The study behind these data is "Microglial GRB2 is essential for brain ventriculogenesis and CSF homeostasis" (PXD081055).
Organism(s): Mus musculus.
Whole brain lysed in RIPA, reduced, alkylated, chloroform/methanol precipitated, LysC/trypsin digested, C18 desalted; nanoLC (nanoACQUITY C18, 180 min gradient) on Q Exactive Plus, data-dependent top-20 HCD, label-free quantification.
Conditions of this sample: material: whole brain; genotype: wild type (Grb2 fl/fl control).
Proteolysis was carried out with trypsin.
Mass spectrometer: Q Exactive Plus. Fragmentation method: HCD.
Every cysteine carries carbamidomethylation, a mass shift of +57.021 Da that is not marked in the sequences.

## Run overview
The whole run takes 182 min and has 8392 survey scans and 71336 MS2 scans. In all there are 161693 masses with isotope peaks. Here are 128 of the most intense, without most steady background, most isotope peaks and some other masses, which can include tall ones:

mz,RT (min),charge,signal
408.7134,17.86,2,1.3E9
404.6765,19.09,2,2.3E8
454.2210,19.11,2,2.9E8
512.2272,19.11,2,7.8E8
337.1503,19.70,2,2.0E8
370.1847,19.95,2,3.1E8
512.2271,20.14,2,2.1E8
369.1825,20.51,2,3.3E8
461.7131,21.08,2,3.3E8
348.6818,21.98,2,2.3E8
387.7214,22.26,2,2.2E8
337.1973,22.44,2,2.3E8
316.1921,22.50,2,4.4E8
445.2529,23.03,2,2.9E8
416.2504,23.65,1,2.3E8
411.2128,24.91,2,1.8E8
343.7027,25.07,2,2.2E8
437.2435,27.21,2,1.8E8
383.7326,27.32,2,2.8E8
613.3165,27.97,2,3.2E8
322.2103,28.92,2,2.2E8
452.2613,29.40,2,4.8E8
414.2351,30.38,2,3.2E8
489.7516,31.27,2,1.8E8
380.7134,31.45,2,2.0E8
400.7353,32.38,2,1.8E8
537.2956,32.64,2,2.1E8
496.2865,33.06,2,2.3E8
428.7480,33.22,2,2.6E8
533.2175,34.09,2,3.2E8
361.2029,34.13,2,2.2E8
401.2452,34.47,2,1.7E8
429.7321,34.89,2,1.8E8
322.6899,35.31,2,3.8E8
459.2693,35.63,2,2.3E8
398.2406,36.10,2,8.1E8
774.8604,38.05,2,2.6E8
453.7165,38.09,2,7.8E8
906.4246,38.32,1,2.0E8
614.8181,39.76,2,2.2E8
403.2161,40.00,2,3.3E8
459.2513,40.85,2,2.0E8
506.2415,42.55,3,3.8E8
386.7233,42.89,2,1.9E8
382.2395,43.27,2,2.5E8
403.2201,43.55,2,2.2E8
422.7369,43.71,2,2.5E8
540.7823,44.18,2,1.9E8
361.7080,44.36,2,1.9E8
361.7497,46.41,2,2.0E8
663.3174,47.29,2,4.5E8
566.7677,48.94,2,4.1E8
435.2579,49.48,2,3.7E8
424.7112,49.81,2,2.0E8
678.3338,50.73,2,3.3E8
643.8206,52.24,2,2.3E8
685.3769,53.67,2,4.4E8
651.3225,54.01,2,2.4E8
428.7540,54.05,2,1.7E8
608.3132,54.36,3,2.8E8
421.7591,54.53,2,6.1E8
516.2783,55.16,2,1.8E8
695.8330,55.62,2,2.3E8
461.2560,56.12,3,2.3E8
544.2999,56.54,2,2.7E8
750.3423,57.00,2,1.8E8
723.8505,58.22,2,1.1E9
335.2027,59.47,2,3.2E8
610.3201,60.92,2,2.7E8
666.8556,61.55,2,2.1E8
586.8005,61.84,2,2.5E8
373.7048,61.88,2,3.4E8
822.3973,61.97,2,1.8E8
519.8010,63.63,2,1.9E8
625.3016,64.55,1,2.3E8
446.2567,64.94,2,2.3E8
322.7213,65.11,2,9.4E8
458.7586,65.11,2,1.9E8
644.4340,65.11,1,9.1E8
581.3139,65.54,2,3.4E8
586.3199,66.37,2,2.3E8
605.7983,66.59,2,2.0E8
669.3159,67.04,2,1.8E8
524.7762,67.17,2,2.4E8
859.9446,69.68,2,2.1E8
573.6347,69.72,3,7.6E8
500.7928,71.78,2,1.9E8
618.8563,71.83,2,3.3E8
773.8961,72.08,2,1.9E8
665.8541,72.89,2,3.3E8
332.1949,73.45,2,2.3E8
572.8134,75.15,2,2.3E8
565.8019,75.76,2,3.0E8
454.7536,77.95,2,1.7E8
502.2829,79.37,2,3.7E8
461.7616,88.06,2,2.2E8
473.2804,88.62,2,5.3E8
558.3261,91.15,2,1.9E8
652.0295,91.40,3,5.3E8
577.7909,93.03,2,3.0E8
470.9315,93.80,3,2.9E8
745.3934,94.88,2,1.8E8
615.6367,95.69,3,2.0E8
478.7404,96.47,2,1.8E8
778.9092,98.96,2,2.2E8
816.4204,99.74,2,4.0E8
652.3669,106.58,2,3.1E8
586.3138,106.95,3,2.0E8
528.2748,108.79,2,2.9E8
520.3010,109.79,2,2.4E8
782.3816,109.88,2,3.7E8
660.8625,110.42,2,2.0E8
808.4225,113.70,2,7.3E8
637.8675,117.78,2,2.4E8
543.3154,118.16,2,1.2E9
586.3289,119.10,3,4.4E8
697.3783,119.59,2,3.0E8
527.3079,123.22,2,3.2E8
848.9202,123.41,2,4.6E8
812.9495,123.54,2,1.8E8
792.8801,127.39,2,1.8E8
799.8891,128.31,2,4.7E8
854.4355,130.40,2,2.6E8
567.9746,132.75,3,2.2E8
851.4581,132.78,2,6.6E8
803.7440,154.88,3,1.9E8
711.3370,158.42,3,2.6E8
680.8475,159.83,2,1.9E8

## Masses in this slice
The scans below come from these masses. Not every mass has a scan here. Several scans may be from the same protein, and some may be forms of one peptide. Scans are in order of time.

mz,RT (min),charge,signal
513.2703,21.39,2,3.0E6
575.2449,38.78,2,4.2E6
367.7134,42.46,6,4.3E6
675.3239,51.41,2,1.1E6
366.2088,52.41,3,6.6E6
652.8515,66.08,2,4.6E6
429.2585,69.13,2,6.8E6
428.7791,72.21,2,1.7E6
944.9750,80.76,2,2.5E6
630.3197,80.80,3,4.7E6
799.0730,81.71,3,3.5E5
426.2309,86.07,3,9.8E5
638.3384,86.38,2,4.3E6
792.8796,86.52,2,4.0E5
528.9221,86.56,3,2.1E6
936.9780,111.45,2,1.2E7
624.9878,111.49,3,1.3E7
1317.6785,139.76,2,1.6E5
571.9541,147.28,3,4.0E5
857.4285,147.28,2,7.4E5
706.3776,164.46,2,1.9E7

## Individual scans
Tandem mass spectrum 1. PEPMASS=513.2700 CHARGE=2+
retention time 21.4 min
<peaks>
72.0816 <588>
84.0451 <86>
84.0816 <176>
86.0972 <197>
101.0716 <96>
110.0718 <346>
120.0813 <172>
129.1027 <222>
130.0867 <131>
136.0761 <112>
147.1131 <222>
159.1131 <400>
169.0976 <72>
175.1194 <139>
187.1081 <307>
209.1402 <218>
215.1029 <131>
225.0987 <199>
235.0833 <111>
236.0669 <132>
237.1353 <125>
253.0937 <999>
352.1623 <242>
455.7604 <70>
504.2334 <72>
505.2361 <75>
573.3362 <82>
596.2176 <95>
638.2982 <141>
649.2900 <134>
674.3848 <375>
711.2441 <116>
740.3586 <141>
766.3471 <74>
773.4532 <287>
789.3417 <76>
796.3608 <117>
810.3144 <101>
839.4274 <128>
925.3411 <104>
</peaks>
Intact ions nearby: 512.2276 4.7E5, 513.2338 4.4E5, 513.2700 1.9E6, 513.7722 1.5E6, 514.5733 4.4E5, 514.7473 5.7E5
Fragment annotation:
mz,ion
147.1131,y1 +K
573.3362,y5
674.3848,y6 +T
773.4532,y7 +V
455.7604,y8 2+ +H
253.0937,b2 +DH
352.1623,b3 +V
766.3471,b7
129.1027,y1-H2O
130.0867,y1-NH3
235.0833,b2-H2O
225.0987,a2
209.1402,int. HV-CO
237.1353,int. HV
72.0816,imm(V)
84.0451,imm(Q-NH3)
84.0816,imm(K-NH3)
86.0972,imm(L/I)
101.0716,imm(Q)
110.0718,imm(H)
Rank 1: DHVTANQLK (confidence 99%)
Looks chimeric with: VDVDCCEK, 2+, precursor 512.71. Ions: b2 215.1029, y4 596.2176, y5 711.2441, y6 810.3144, y7 925.3411

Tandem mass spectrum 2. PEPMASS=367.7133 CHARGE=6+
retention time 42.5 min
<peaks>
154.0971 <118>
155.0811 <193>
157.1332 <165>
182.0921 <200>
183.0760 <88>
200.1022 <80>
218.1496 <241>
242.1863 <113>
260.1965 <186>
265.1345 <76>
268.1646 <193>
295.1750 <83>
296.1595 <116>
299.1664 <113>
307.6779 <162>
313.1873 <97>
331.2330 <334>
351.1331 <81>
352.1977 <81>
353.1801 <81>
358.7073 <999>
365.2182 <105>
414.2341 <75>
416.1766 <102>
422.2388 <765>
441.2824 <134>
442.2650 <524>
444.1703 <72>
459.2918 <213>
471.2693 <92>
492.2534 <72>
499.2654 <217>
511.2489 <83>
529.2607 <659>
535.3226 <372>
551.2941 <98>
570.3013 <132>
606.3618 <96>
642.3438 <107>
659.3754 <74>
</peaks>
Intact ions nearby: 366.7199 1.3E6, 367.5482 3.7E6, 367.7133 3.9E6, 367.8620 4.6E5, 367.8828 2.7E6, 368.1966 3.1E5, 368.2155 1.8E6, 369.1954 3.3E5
Fragment annotation: -
Rank 1: none found

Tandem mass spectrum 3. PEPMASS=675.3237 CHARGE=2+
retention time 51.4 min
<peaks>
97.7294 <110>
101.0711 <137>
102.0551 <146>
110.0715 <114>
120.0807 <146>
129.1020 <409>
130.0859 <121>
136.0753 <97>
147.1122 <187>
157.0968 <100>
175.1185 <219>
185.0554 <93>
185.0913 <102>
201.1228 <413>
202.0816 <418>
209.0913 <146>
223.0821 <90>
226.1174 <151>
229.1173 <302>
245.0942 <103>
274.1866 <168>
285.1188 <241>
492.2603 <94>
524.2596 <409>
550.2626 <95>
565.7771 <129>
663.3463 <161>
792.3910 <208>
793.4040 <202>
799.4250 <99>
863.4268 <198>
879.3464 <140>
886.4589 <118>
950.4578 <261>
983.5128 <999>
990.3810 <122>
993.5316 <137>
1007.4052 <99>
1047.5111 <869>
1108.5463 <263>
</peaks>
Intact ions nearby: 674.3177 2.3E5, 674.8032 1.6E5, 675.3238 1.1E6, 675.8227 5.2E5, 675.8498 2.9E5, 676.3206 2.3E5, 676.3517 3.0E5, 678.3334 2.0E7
Fragment annotation:
mz,ion
175.1185,y1 +R
274.1866,y2 +V
550.2626,y4 +M[Oxidation]E
663.3463,y5 +L
792.3910,y6 +E
863.4268,y7 +A
950.4578,y8 +S
1047.5111,y9 +P
524.2596,y9 2+
202.0816,b2 +NS
799.4250,y7-CH4SO
886.4589,y8-CH4SO
983.5128,y9-CH4SO
492.2603,y9-CH4SO 2+
565.7771,y10-H2O 2+
185.0554,b2-NH3
285.1188,b3-H2O
157.0968,int. PS-CO
185.0913,int. PS
201.1228,int. EV-CO
229.1173,int. EV
102.0551,imm(E)
Rank 1: NSTPSAELM[Oxidation]EVR (confidence 99%)

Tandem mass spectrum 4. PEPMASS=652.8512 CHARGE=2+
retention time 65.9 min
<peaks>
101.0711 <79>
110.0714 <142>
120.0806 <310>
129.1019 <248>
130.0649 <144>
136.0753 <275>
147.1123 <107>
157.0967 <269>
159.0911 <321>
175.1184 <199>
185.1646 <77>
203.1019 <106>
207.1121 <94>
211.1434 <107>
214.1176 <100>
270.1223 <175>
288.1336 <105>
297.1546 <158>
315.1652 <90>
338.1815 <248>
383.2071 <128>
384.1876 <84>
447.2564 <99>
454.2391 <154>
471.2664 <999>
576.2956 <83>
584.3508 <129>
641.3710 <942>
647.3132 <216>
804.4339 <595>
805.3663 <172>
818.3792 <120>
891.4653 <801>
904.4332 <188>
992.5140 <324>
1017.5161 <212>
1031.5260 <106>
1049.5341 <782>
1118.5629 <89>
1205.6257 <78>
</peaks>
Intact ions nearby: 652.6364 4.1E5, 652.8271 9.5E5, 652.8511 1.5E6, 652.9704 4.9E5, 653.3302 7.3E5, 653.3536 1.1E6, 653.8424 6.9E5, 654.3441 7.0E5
Fragment annotation:
mz,ion
175.1184,y1 +R
471.2664,y4 +PQA
584.3508,y5 +L
641.3710,y6 +G
804.4339,y7 +Y
891.4653,y8 +S
992.5140,y9 +T
1049.5341,y10 +G
1205.6257,y12 +GV
157.0967,b2 +VG
454.2391,y4-NH3
1031.5260,y10-H2O
129.1019,a2
211.1434,int. LP
214.1176,int. GVG
297.1546,int. PQA
315.1652,int. GVGT
101.0711,imm(Q)
136.0753,imm(Y)
Rank 1: VGVGTSYGLPQAR (confidence 99%)
Looks chimeric with: WTLVNDETQAK, 2+, precursor 652.83. Ions: y1 147.1123, b2 288.1336, y4 447.2564, y5 576.2956, y7 805.3663, y8 904.4332, y9 1017.5161, y10 1118.5629

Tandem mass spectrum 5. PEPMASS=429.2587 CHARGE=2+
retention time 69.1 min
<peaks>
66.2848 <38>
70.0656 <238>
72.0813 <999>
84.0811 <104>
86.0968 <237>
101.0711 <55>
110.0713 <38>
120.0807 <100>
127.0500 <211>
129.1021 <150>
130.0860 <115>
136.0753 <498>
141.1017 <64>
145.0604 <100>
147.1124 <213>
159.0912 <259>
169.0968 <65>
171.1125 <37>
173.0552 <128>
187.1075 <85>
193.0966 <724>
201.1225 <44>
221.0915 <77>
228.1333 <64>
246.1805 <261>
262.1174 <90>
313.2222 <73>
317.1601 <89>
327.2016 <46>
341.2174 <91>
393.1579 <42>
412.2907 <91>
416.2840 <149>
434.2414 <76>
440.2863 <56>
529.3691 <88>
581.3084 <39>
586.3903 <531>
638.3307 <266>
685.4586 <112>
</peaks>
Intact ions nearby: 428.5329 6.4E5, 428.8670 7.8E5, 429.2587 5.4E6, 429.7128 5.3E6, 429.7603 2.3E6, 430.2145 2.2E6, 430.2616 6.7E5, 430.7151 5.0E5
Fragment annotation:
mz,ion
147.1124,y1 +K
246.1805,y2 +V
416.2840,y4 +GL
529.3691,y5 +L
586.3903,y6 +G
685.4586,y7 +V
173.0552,b2 +GD
129.1021,y1-H2O
130.0860,y1-NH3
145.0604,a2
171.1125,int. GL
228.1333,int. GLG
327.2016,int. VGLG
341.2174,int. GLGL
72.0813,imm(V)
84.0811,imm(K-NH3)
86.0968,imm(L/I)
Rank 1: GDVGLGLVK (confidence 99%)

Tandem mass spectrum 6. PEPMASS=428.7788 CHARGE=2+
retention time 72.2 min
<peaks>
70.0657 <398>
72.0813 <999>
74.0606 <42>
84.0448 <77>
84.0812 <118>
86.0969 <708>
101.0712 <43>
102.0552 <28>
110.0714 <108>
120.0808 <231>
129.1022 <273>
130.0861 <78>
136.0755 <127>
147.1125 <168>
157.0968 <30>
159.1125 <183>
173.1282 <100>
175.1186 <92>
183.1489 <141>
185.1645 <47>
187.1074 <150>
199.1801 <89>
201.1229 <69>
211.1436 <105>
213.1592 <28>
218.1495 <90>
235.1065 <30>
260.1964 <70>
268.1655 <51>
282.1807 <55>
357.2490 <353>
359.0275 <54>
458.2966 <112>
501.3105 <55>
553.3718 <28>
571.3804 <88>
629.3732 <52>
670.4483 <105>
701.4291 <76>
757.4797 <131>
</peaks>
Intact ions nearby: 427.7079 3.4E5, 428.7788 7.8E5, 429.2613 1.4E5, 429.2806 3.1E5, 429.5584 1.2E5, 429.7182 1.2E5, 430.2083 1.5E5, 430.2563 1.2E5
Fragment annotation:
mz,ion
147.1125,y1 +K
260.1964,y2 +L
357.2490,y3 +P
458.2966,y4 +T
571.3804,y5 +L
670.4483,y6 +V
757.4797,y7 +S
187.1074,b2 +VS
129.1022,y1-H2O
130.0861,y1-NH3
553.3718,y5-H2O
268.1655,b3-H2O
159.1125,a2
183.1489,int. PL-CO
185.1645,int. VL-CO
211.1436,int. PL
213.1592,int. VL
70.0657,imm(P)
72.0813,imm(V)
74.0606,imm(T)
84.0812,imm(K-NH3)
86.0969,imm(L/I)
Rank 1: VSVLTPLK (confidence 99%)

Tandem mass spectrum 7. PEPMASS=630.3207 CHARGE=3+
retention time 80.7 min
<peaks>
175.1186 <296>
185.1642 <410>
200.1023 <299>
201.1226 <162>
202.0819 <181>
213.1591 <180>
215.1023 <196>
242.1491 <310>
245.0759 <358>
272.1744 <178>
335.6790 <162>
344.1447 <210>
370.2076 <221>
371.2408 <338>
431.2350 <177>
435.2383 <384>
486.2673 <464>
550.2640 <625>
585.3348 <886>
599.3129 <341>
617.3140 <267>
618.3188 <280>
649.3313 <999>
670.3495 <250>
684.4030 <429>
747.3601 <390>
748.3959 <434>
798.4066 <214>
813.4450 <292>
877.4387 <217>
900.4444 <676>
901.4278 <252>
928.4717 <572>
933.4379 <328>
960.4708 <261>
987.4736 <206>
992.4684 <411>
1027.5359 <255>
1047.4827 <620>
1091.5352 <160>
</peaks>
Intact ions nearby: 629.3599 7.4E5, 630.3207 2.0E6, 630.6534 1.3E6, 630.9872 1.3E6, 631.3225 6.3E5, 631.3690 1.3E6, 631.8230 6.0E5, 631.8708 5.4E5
Fragment annotation:
mz,ion
175.1186,y1 +R
435.2383,y3 +IM[Oxidation]
550.2640,y4 +D
649.3313,y5 +V
748.3959,y6 +V
877.4387,y7 +E
992.4684,y8 +D
1091.5352,y9 +V
242.1491,b2 +LQ
370.2076,b3 +Q
599.3129,b5 +TQ
670.3495,b6 +A
798.4066,b7 +Q
371.2408,y3-CH4SO
486.2673,y4-CH4SO
585.3348,y5-CH4SO
684.4030,y6-CH4SO
813.4450,y7-CH4SO
928.4717,y8-CH4SO
1027.5359,y9-CH4SO
344.1447,int. VDE
Rank 1: LQQTQAQVDEVVDIM[Oxidation]R (confidence 99%)

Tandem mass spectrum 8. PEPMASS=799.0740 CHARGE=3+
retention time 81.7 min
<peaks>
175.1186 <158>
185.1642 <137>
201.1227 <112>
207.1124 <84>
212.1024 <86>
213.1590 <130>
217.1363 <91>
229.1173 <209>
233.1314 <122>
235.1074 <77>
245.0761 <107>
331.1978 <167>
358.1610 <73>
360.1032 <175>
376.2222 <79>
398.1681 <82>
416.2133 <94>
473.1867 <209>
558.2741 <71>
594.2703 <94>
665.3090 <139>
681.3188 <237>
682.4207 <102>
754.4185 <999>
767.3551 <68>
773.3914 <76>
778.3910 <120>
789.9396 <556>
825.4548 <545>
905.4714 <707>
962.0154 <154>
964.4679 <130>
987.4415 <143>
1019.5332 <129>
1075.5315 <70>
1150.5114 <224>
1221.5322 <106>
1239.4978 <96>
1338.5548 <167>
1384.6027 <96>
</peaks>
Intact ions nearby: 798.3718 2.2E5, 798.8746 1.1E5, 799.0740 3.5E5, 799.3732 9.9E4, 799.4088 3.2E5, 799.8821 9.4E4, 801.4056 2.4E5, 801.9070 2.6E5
Fragment annotation:
mz,ion
175.1186,y1 +R
682.4207,y6
754.4185,y15 2+
789.9396,y16 2+ +A
825.4548,y17 2+ +A
905.4714,y18 2+ +C
962.0154,y19 2+ +L
1019.5332,y20 2+ +D
229.1173,b2 +LD
358.1610,b3 +E
473.1867,b4 +D
1075.5315,y21-NH3 2+
201.1227,a2
245.0761,int. DE
360.1032,int. DED
Rank 1: LDEDLCAAPANGGSVSRPPVTLR (confidence 90%)

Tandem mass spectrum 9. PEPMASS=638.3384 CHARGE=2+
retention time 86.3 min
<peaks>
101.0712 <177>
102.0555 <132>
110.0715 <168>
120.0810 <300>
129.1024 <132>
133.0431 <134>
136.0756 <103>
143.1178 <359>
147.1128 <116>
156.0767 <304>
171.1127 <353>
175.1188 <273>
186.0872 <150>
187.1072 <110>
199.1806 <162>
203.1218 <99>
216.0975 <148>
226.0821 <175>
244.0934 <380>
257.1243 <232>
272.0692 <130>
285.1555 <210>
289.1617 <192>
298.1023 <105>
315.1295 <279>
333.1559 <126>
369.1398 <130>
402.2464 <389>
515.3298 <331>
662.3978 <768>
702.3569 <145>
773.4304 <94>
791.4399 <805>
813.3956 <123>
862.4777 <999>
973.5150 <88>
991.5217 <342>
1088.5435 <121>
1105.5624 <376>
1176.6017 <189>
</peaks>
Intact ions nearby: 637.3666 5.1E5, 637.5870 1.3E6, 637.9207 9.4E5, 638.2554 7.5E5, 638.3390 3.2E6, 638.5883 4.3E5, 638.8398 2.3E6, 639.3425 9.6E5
Fragment annotation:
mz,ion
175.1188,y1 +R
289.1617,y2 +N
402.2464,y3 +L
515.3298,y4 +I
662.3978,y5 +F
791.4399,y6 +E
862.4777,y7 +A
991.5217,y8 +E
1105.5624,y9 +N
1176.6017,y10 +A
171.1127,b2 +VA
285.1555,b3 +N
773.4304,y6-H2O
973.5150,y8-H2O
1088.5435,y9-NH3
143.1178,a2
186.0872,int. AN
216.0975,int. NE-CO
226.0821,int. NE-H2O
244.0934,int. NE
315.1295,int. ANE
102.0555,imm(E)
120.0810,imm(F)
Rank 1: VANEAEFILNR (confidence 99%)

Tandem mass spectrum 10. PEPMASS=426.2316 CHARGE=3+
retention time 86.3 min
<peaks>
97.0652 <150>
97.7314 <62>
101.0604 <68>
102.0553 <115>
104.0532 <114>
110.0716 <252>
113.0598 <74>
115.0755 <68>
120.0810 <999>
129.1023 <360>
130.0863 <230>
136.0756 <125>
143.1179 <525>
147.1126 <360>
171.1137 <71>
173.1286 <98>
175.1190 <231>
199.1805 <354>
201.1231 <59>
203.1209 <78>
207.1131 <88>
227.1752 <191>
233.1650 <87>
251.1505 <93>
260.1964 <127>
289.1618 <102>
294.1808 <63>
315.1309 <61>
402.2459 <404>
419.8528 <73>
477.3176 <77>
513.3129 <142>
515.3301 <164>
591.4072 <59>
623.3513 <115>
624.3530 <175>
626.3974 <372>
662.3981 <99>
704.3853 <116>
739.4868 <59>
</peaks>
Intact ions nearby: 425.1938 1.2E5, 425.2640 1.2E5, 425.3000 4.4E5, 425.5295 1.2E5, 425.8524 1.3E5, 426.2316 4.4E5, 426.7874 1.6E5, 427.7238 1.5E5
Fragment annotation:
mz,ion
175.1190,y1 +R
289.1618,y2 +N
402.2459,y3 +L
515.3301,y4 +I
662.3981,y5 +F
171.1137,b2 +VA
143.1179,a2
315.1309,int. ANE
102.0553,imm(E)
120.0810,imm(F)
Rank 1: VANEAEFILNR at M+1 (confidence 90%)

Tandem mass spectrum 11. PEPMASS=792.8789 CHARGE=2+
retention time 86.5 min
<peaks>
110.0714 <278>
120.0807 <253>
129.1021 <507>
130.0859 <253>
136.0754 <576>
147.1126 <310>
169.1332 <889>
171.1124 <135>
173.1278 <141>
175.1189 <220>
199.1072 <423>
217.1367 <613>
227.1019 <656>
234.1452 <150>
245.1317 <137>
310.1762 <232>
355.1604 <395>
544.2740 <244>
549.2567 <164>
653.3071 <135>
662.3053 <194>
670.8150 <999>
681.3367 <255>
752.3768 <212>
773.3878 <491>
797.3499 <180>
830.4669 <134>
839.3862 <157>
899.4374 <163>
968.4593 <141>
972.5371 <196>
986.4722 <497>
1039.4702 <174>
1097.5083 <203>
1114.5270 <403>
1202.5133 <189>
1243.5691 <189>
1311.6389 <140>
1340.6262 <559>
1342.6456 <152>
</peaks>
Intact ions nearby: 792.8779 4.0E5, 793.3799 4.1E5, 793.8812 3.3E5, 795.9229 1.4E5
Fragment annotation:
mz,ion
147.1126,y1 +K
310.1762,y2 +Y
544.2740,y4 +SF
681.3367,y5 +H
752.3768,y6 +A
899.4374,y7 +F
986.4722,y8 +S
1114.5270,y9 +Q
1243.5691,y10 +E
1340.6262,y11 +P
670.8150,y11 2+
245.1317,b2 +LM
129.1021,y1-H2O
130.0859,y1-NH3
968.4593,y8-H2O
1097.5083,y9-NH3
549.2567,y9-NH3 2+
662.3053,y11-NH3 2+
217.1367,a2
199.1072,int. PE-CO
227.1019,int. PE
355.1604,int. PEQ
110.0714,imm(H)
120.0807,imm(F)
136.0754,imm(Y)
Rank 1: LMPEQSFAHSFYK (confidence 99%)

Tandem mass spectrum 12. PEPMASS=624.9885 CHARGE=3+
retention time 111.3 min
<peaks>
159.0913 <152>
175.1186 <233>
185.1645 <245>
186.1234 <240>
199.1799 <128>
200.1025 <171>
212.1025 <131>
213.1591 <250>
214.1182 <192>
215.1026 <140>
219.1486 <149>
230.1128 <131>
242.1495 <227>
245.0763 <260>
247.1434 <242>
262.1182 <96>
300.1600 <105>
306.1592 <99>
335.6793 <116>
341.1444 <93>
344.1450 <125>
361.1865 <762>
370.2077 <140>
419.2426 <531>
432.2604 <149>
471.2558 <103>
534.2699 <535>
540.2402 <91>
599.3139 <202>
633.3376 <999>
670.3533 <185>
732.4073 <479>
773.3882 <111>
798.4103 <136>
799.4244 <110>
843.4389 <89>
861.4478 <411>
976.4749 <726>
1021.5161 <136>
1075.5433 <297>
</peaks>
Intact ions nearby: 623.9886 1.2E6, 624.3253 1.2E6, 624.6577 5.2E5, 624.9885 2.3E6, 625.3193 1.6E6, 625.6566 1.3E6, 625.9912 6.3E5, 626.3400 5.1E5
Against scan 7, this peptide measures about 16.00 Da lighter. Shared peaks include scan 7's b2, b3, b5, b6, b7 and y1. Shifted by that mass: scan 7's y3 to 419.2426, y4 to 534.2699, y5 to 633.3376, y6 to 732.4073, y7 to 861.4478.
Fragment annotation:
mz,ion
175.1186,y1 +R
306.1592,y2 +M
419.2426,y3 +I
534.2699,y4 +D
633.3376,y5 +V
732.4073,y6 +V
861.4478,y7 +E
976.4749,y8 +D
1075.5433,y9 +V
242.1495,b2 +LQ
370.2077,b3 +Q
471.2558,b4 +T
599.3139,b5 +Q
670.3533,b6 +A
798.4103,b7 +Q
843.4389,y7-H2O
200.1025,int. QA
212.1025,int. QT-H2O
215.1026,int. VD
230.1128,int. QT
245.0763,int. DE
344.1450,int. VDE
Rank 1: LQQTQAQVDEVVDIMR (confidence 99%)

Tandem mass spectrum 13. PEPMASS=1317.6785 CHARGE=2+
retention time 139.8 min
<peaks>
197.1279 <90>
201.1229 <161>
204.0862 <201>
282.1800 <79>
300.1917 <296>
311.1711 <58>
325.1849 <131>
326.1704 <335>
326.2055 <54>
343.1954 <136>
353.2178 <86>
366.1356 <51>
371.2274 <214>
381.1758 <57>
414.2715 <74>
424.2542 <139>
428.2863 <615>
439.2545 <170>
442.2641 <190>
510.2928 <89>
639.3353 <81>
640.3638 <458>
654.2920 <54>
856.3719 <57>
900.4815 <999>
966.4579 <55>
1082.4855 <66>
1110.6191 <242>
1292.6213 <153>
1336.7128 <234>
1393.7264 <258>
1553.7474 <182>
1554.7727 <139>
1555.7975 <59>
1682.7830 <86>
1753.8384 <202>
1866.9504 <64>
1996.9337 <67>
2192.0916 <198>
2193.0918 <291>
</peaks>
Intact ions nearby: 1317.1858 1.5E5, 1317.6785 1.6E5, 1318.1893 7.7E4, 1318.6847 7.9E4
Fragment annotation:
mz,ion
428.2863,y4
640.3638,y6 +PD
900.4815,y8 +PY
1110.6191,y10 +PI
1336.7128,y12 +PE
1393.7264,y13 +G
1553.7474,y14 +C
1753.8384,y16 +AE
2192.0916,y20
201.1229,b2 +SL
300.1917,b3 +V
371.2274,b4 +A
442.2641,b5 +A
282.1800,b3-H2O
353.2178,b4-H2O
424.2542,b5-H2O
414.2715,a5
197.1279,int. PV
326.1704,int. PVE
381.1758,int. GPEP
439.2545,int. PVEI
510.2928,int. PVEIA
639.3353,int. PVEIAE
2193.0918,y20 M+1
Rank 1: SLVAAPVEIAECGPEPIPYPDPALK at M+1 (confidence 99%)

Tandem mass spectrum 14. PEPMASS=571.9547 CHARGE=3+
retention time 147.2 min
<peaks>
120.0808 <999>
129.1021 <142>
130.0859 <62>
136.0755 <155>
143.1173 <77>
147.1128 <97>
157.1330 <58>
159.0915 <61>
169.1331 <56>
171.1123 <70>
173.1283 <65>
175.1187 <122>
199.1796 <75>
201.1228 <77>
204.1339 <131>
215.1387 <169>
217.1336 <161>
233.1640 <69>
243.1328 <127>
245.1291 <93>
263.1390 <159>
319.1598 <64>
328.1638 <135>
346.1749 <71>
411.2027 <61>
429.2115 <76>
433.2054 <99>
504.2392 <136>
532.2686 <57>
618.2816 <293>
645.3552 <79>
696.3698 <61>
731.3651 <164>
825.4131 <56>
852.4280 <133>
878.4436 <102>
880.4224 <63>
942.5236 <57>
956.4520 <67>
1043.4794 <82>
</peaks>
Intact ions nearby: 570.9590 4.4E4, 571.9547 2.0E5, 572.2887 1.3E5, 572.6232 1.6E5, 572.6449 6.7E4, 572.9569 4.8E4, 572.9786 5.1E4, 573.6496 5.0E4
Fragment annotation:
mz,ion
147.1128,y1 +K
204.1339,y2 +G
319.1598,y3 +D
433.2054,y4 +N
504.2392,y5 +A
618.2816,y6 +N
731.3651,y7 +L
243.1328,b2 +IE
129.1021,y1-H2O
130.0859,y1-NH3
215.1387,a2
217.1336,int. PF-CO
245.1291,int. PF
328.1638,int. PFT-H2O
346.1749,int. PFT
120.0808,imm(F)
Rank 1: IEPFTTFFLNANDGK (confidence 99%)

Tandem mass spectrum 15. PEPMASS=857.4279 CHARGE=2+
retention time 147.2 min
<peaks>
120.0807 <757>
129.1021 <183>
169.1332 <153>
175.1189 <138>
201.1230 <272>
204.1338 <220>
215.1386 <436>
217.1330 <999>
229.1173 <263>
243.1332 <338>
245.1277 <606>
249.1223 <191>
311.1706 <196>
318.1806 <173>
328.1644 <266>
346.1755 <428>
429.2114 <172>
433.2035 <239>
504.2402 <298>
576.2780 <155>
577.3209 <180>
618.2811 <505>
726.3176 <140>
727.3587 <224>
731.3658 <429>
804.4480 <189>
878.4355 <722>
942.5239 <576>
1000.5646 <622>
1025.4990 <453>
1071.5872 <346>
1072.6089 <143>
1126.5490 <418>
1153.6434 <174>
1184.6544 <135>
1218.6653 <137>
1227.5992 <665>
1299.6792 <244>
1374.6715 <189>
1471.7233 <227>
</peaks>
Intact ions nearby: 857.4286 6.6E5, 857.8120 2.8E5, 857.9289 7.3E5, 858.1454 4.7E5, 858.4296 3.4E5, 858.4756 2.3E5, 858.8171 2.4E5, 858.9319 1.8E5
Same neutral mass as scan 14, at another charge and at about the same time. Recurring here: scan 14's b2, y2, y4, y5, y6 and y7.
Fragment annotation:
mz,ion
204.1338,y2 +GK
433.2035,y4 +ND
504.2402,y5 +A
618.2811,y6 +N
731.3658,y7 +L
878.4355,y8 +F
1025.4990,y9 +F
1126.5490,y10 +T
1227.5992,y11 +T
1374.6715,y12 +F
1471.7233,y13 +P
243.1332,b2 +IE
129.1021,y1-H2O
727.3587,y13-H2O 2+
215.1386,a2
217.1330,int. PF-CO
245.1277,int. PF
249.1223,int. FT
328.1644,int. PFT-H2O
346.1755,int. PFT
120.0807,imm(F)
Rank 1: IEPFTTFFLNANDGK (confidence 99%)
Looks chimeric with: VETGILRPGMVVTFAPVNITTEVK, 3+, precursor 857.81. Ions: b2 229.1173, y5 577.3209, y7 804.4480, y9 1000.5646, b11 1153.6434, y11 1218.6653

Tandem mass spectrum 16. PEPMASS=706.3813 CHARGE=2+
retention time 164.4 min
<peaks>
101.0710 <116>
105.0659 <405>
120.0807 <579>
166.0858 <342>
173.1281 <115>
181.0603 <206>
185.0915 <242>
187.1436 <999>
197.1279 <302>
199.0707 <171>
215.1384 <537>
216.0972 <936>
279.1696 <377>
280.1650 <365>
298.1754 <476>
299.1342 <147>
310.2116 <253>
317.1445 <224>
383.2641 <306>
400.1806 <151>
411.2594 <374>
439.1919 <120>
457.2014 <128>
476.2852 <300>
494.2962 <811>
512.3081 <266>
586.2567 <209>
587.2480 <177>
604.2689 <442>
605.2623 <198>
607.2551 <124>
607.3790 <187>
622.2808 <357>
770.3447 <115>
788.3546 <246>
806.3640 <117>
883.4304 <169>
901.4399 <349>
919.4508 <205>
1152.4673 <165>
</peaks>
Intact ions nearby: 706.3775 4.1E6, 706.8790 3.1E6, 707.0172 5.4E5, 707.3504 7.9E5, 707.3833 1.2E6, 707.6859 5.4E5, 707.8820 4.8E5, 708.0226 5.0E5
Fragment annotation: -
Rank 1: unidentified

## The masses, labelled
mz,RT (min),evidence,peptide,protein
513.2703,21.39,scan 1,DHVTANQLK,Nbea
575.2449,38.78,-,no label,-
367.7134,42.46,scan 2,no label,-
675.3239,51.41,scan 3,NSTPSAELM[Oxidation]EVR,Nbea
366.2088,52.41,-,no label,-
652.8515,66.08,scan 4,VGVGTSYGLPQAR,Nbea
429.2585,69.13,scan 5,GDVGLGLVK,Snd1
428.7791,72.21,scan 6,VSVLTPLK,Tmem47
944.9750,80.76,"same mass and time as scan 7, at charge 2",LQQTQAQVDEVVDIM[Oxidation]R,Vamp2
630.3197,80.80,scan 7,LQQTQAQVDEVVDIM[Oxidation]R,Vamp2
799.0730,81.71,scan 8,LDEDLCAAPANGGSVSRPPVTLR,Pcbp4
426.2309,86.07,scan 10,VANEAEFILNR at M+1,Nbea
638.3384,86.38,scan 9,VANEAEFILNR,Nbea
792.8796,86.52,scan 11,LMPEQSFAHSFYK,Nbea
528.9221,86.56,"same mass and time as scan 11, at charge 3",LMPEQSFAHSFYK,Nbea
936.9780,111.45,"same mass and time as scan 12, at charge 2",LQQTQAQVDEVVDIMR,Vamp2
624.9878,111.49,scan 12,LQQTQAQVDEVVDIMR,Vamp2
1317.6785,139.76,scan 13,SLVAAPVEIAECGPEPIPYPDPALK at M+1,Nbea
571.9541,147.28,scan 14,IEPFTTFFLNANDGK,Nbea
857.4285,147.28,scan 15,IEPFTTFFLNANDGK,Nbea
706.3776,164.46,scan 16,no label,-

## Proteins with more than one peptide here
- Scans 1, 3, 4, 9, 10, 11, 13, 14 and 15: 7 peptides of Neurobeachin (Nbea, Q9EPN1). These scans cover residues 844-855, 1620-1632, 1739-1763, 1971-1981, 2022-2030, 2247-2259 and 2382-2396 of its 2936 residues.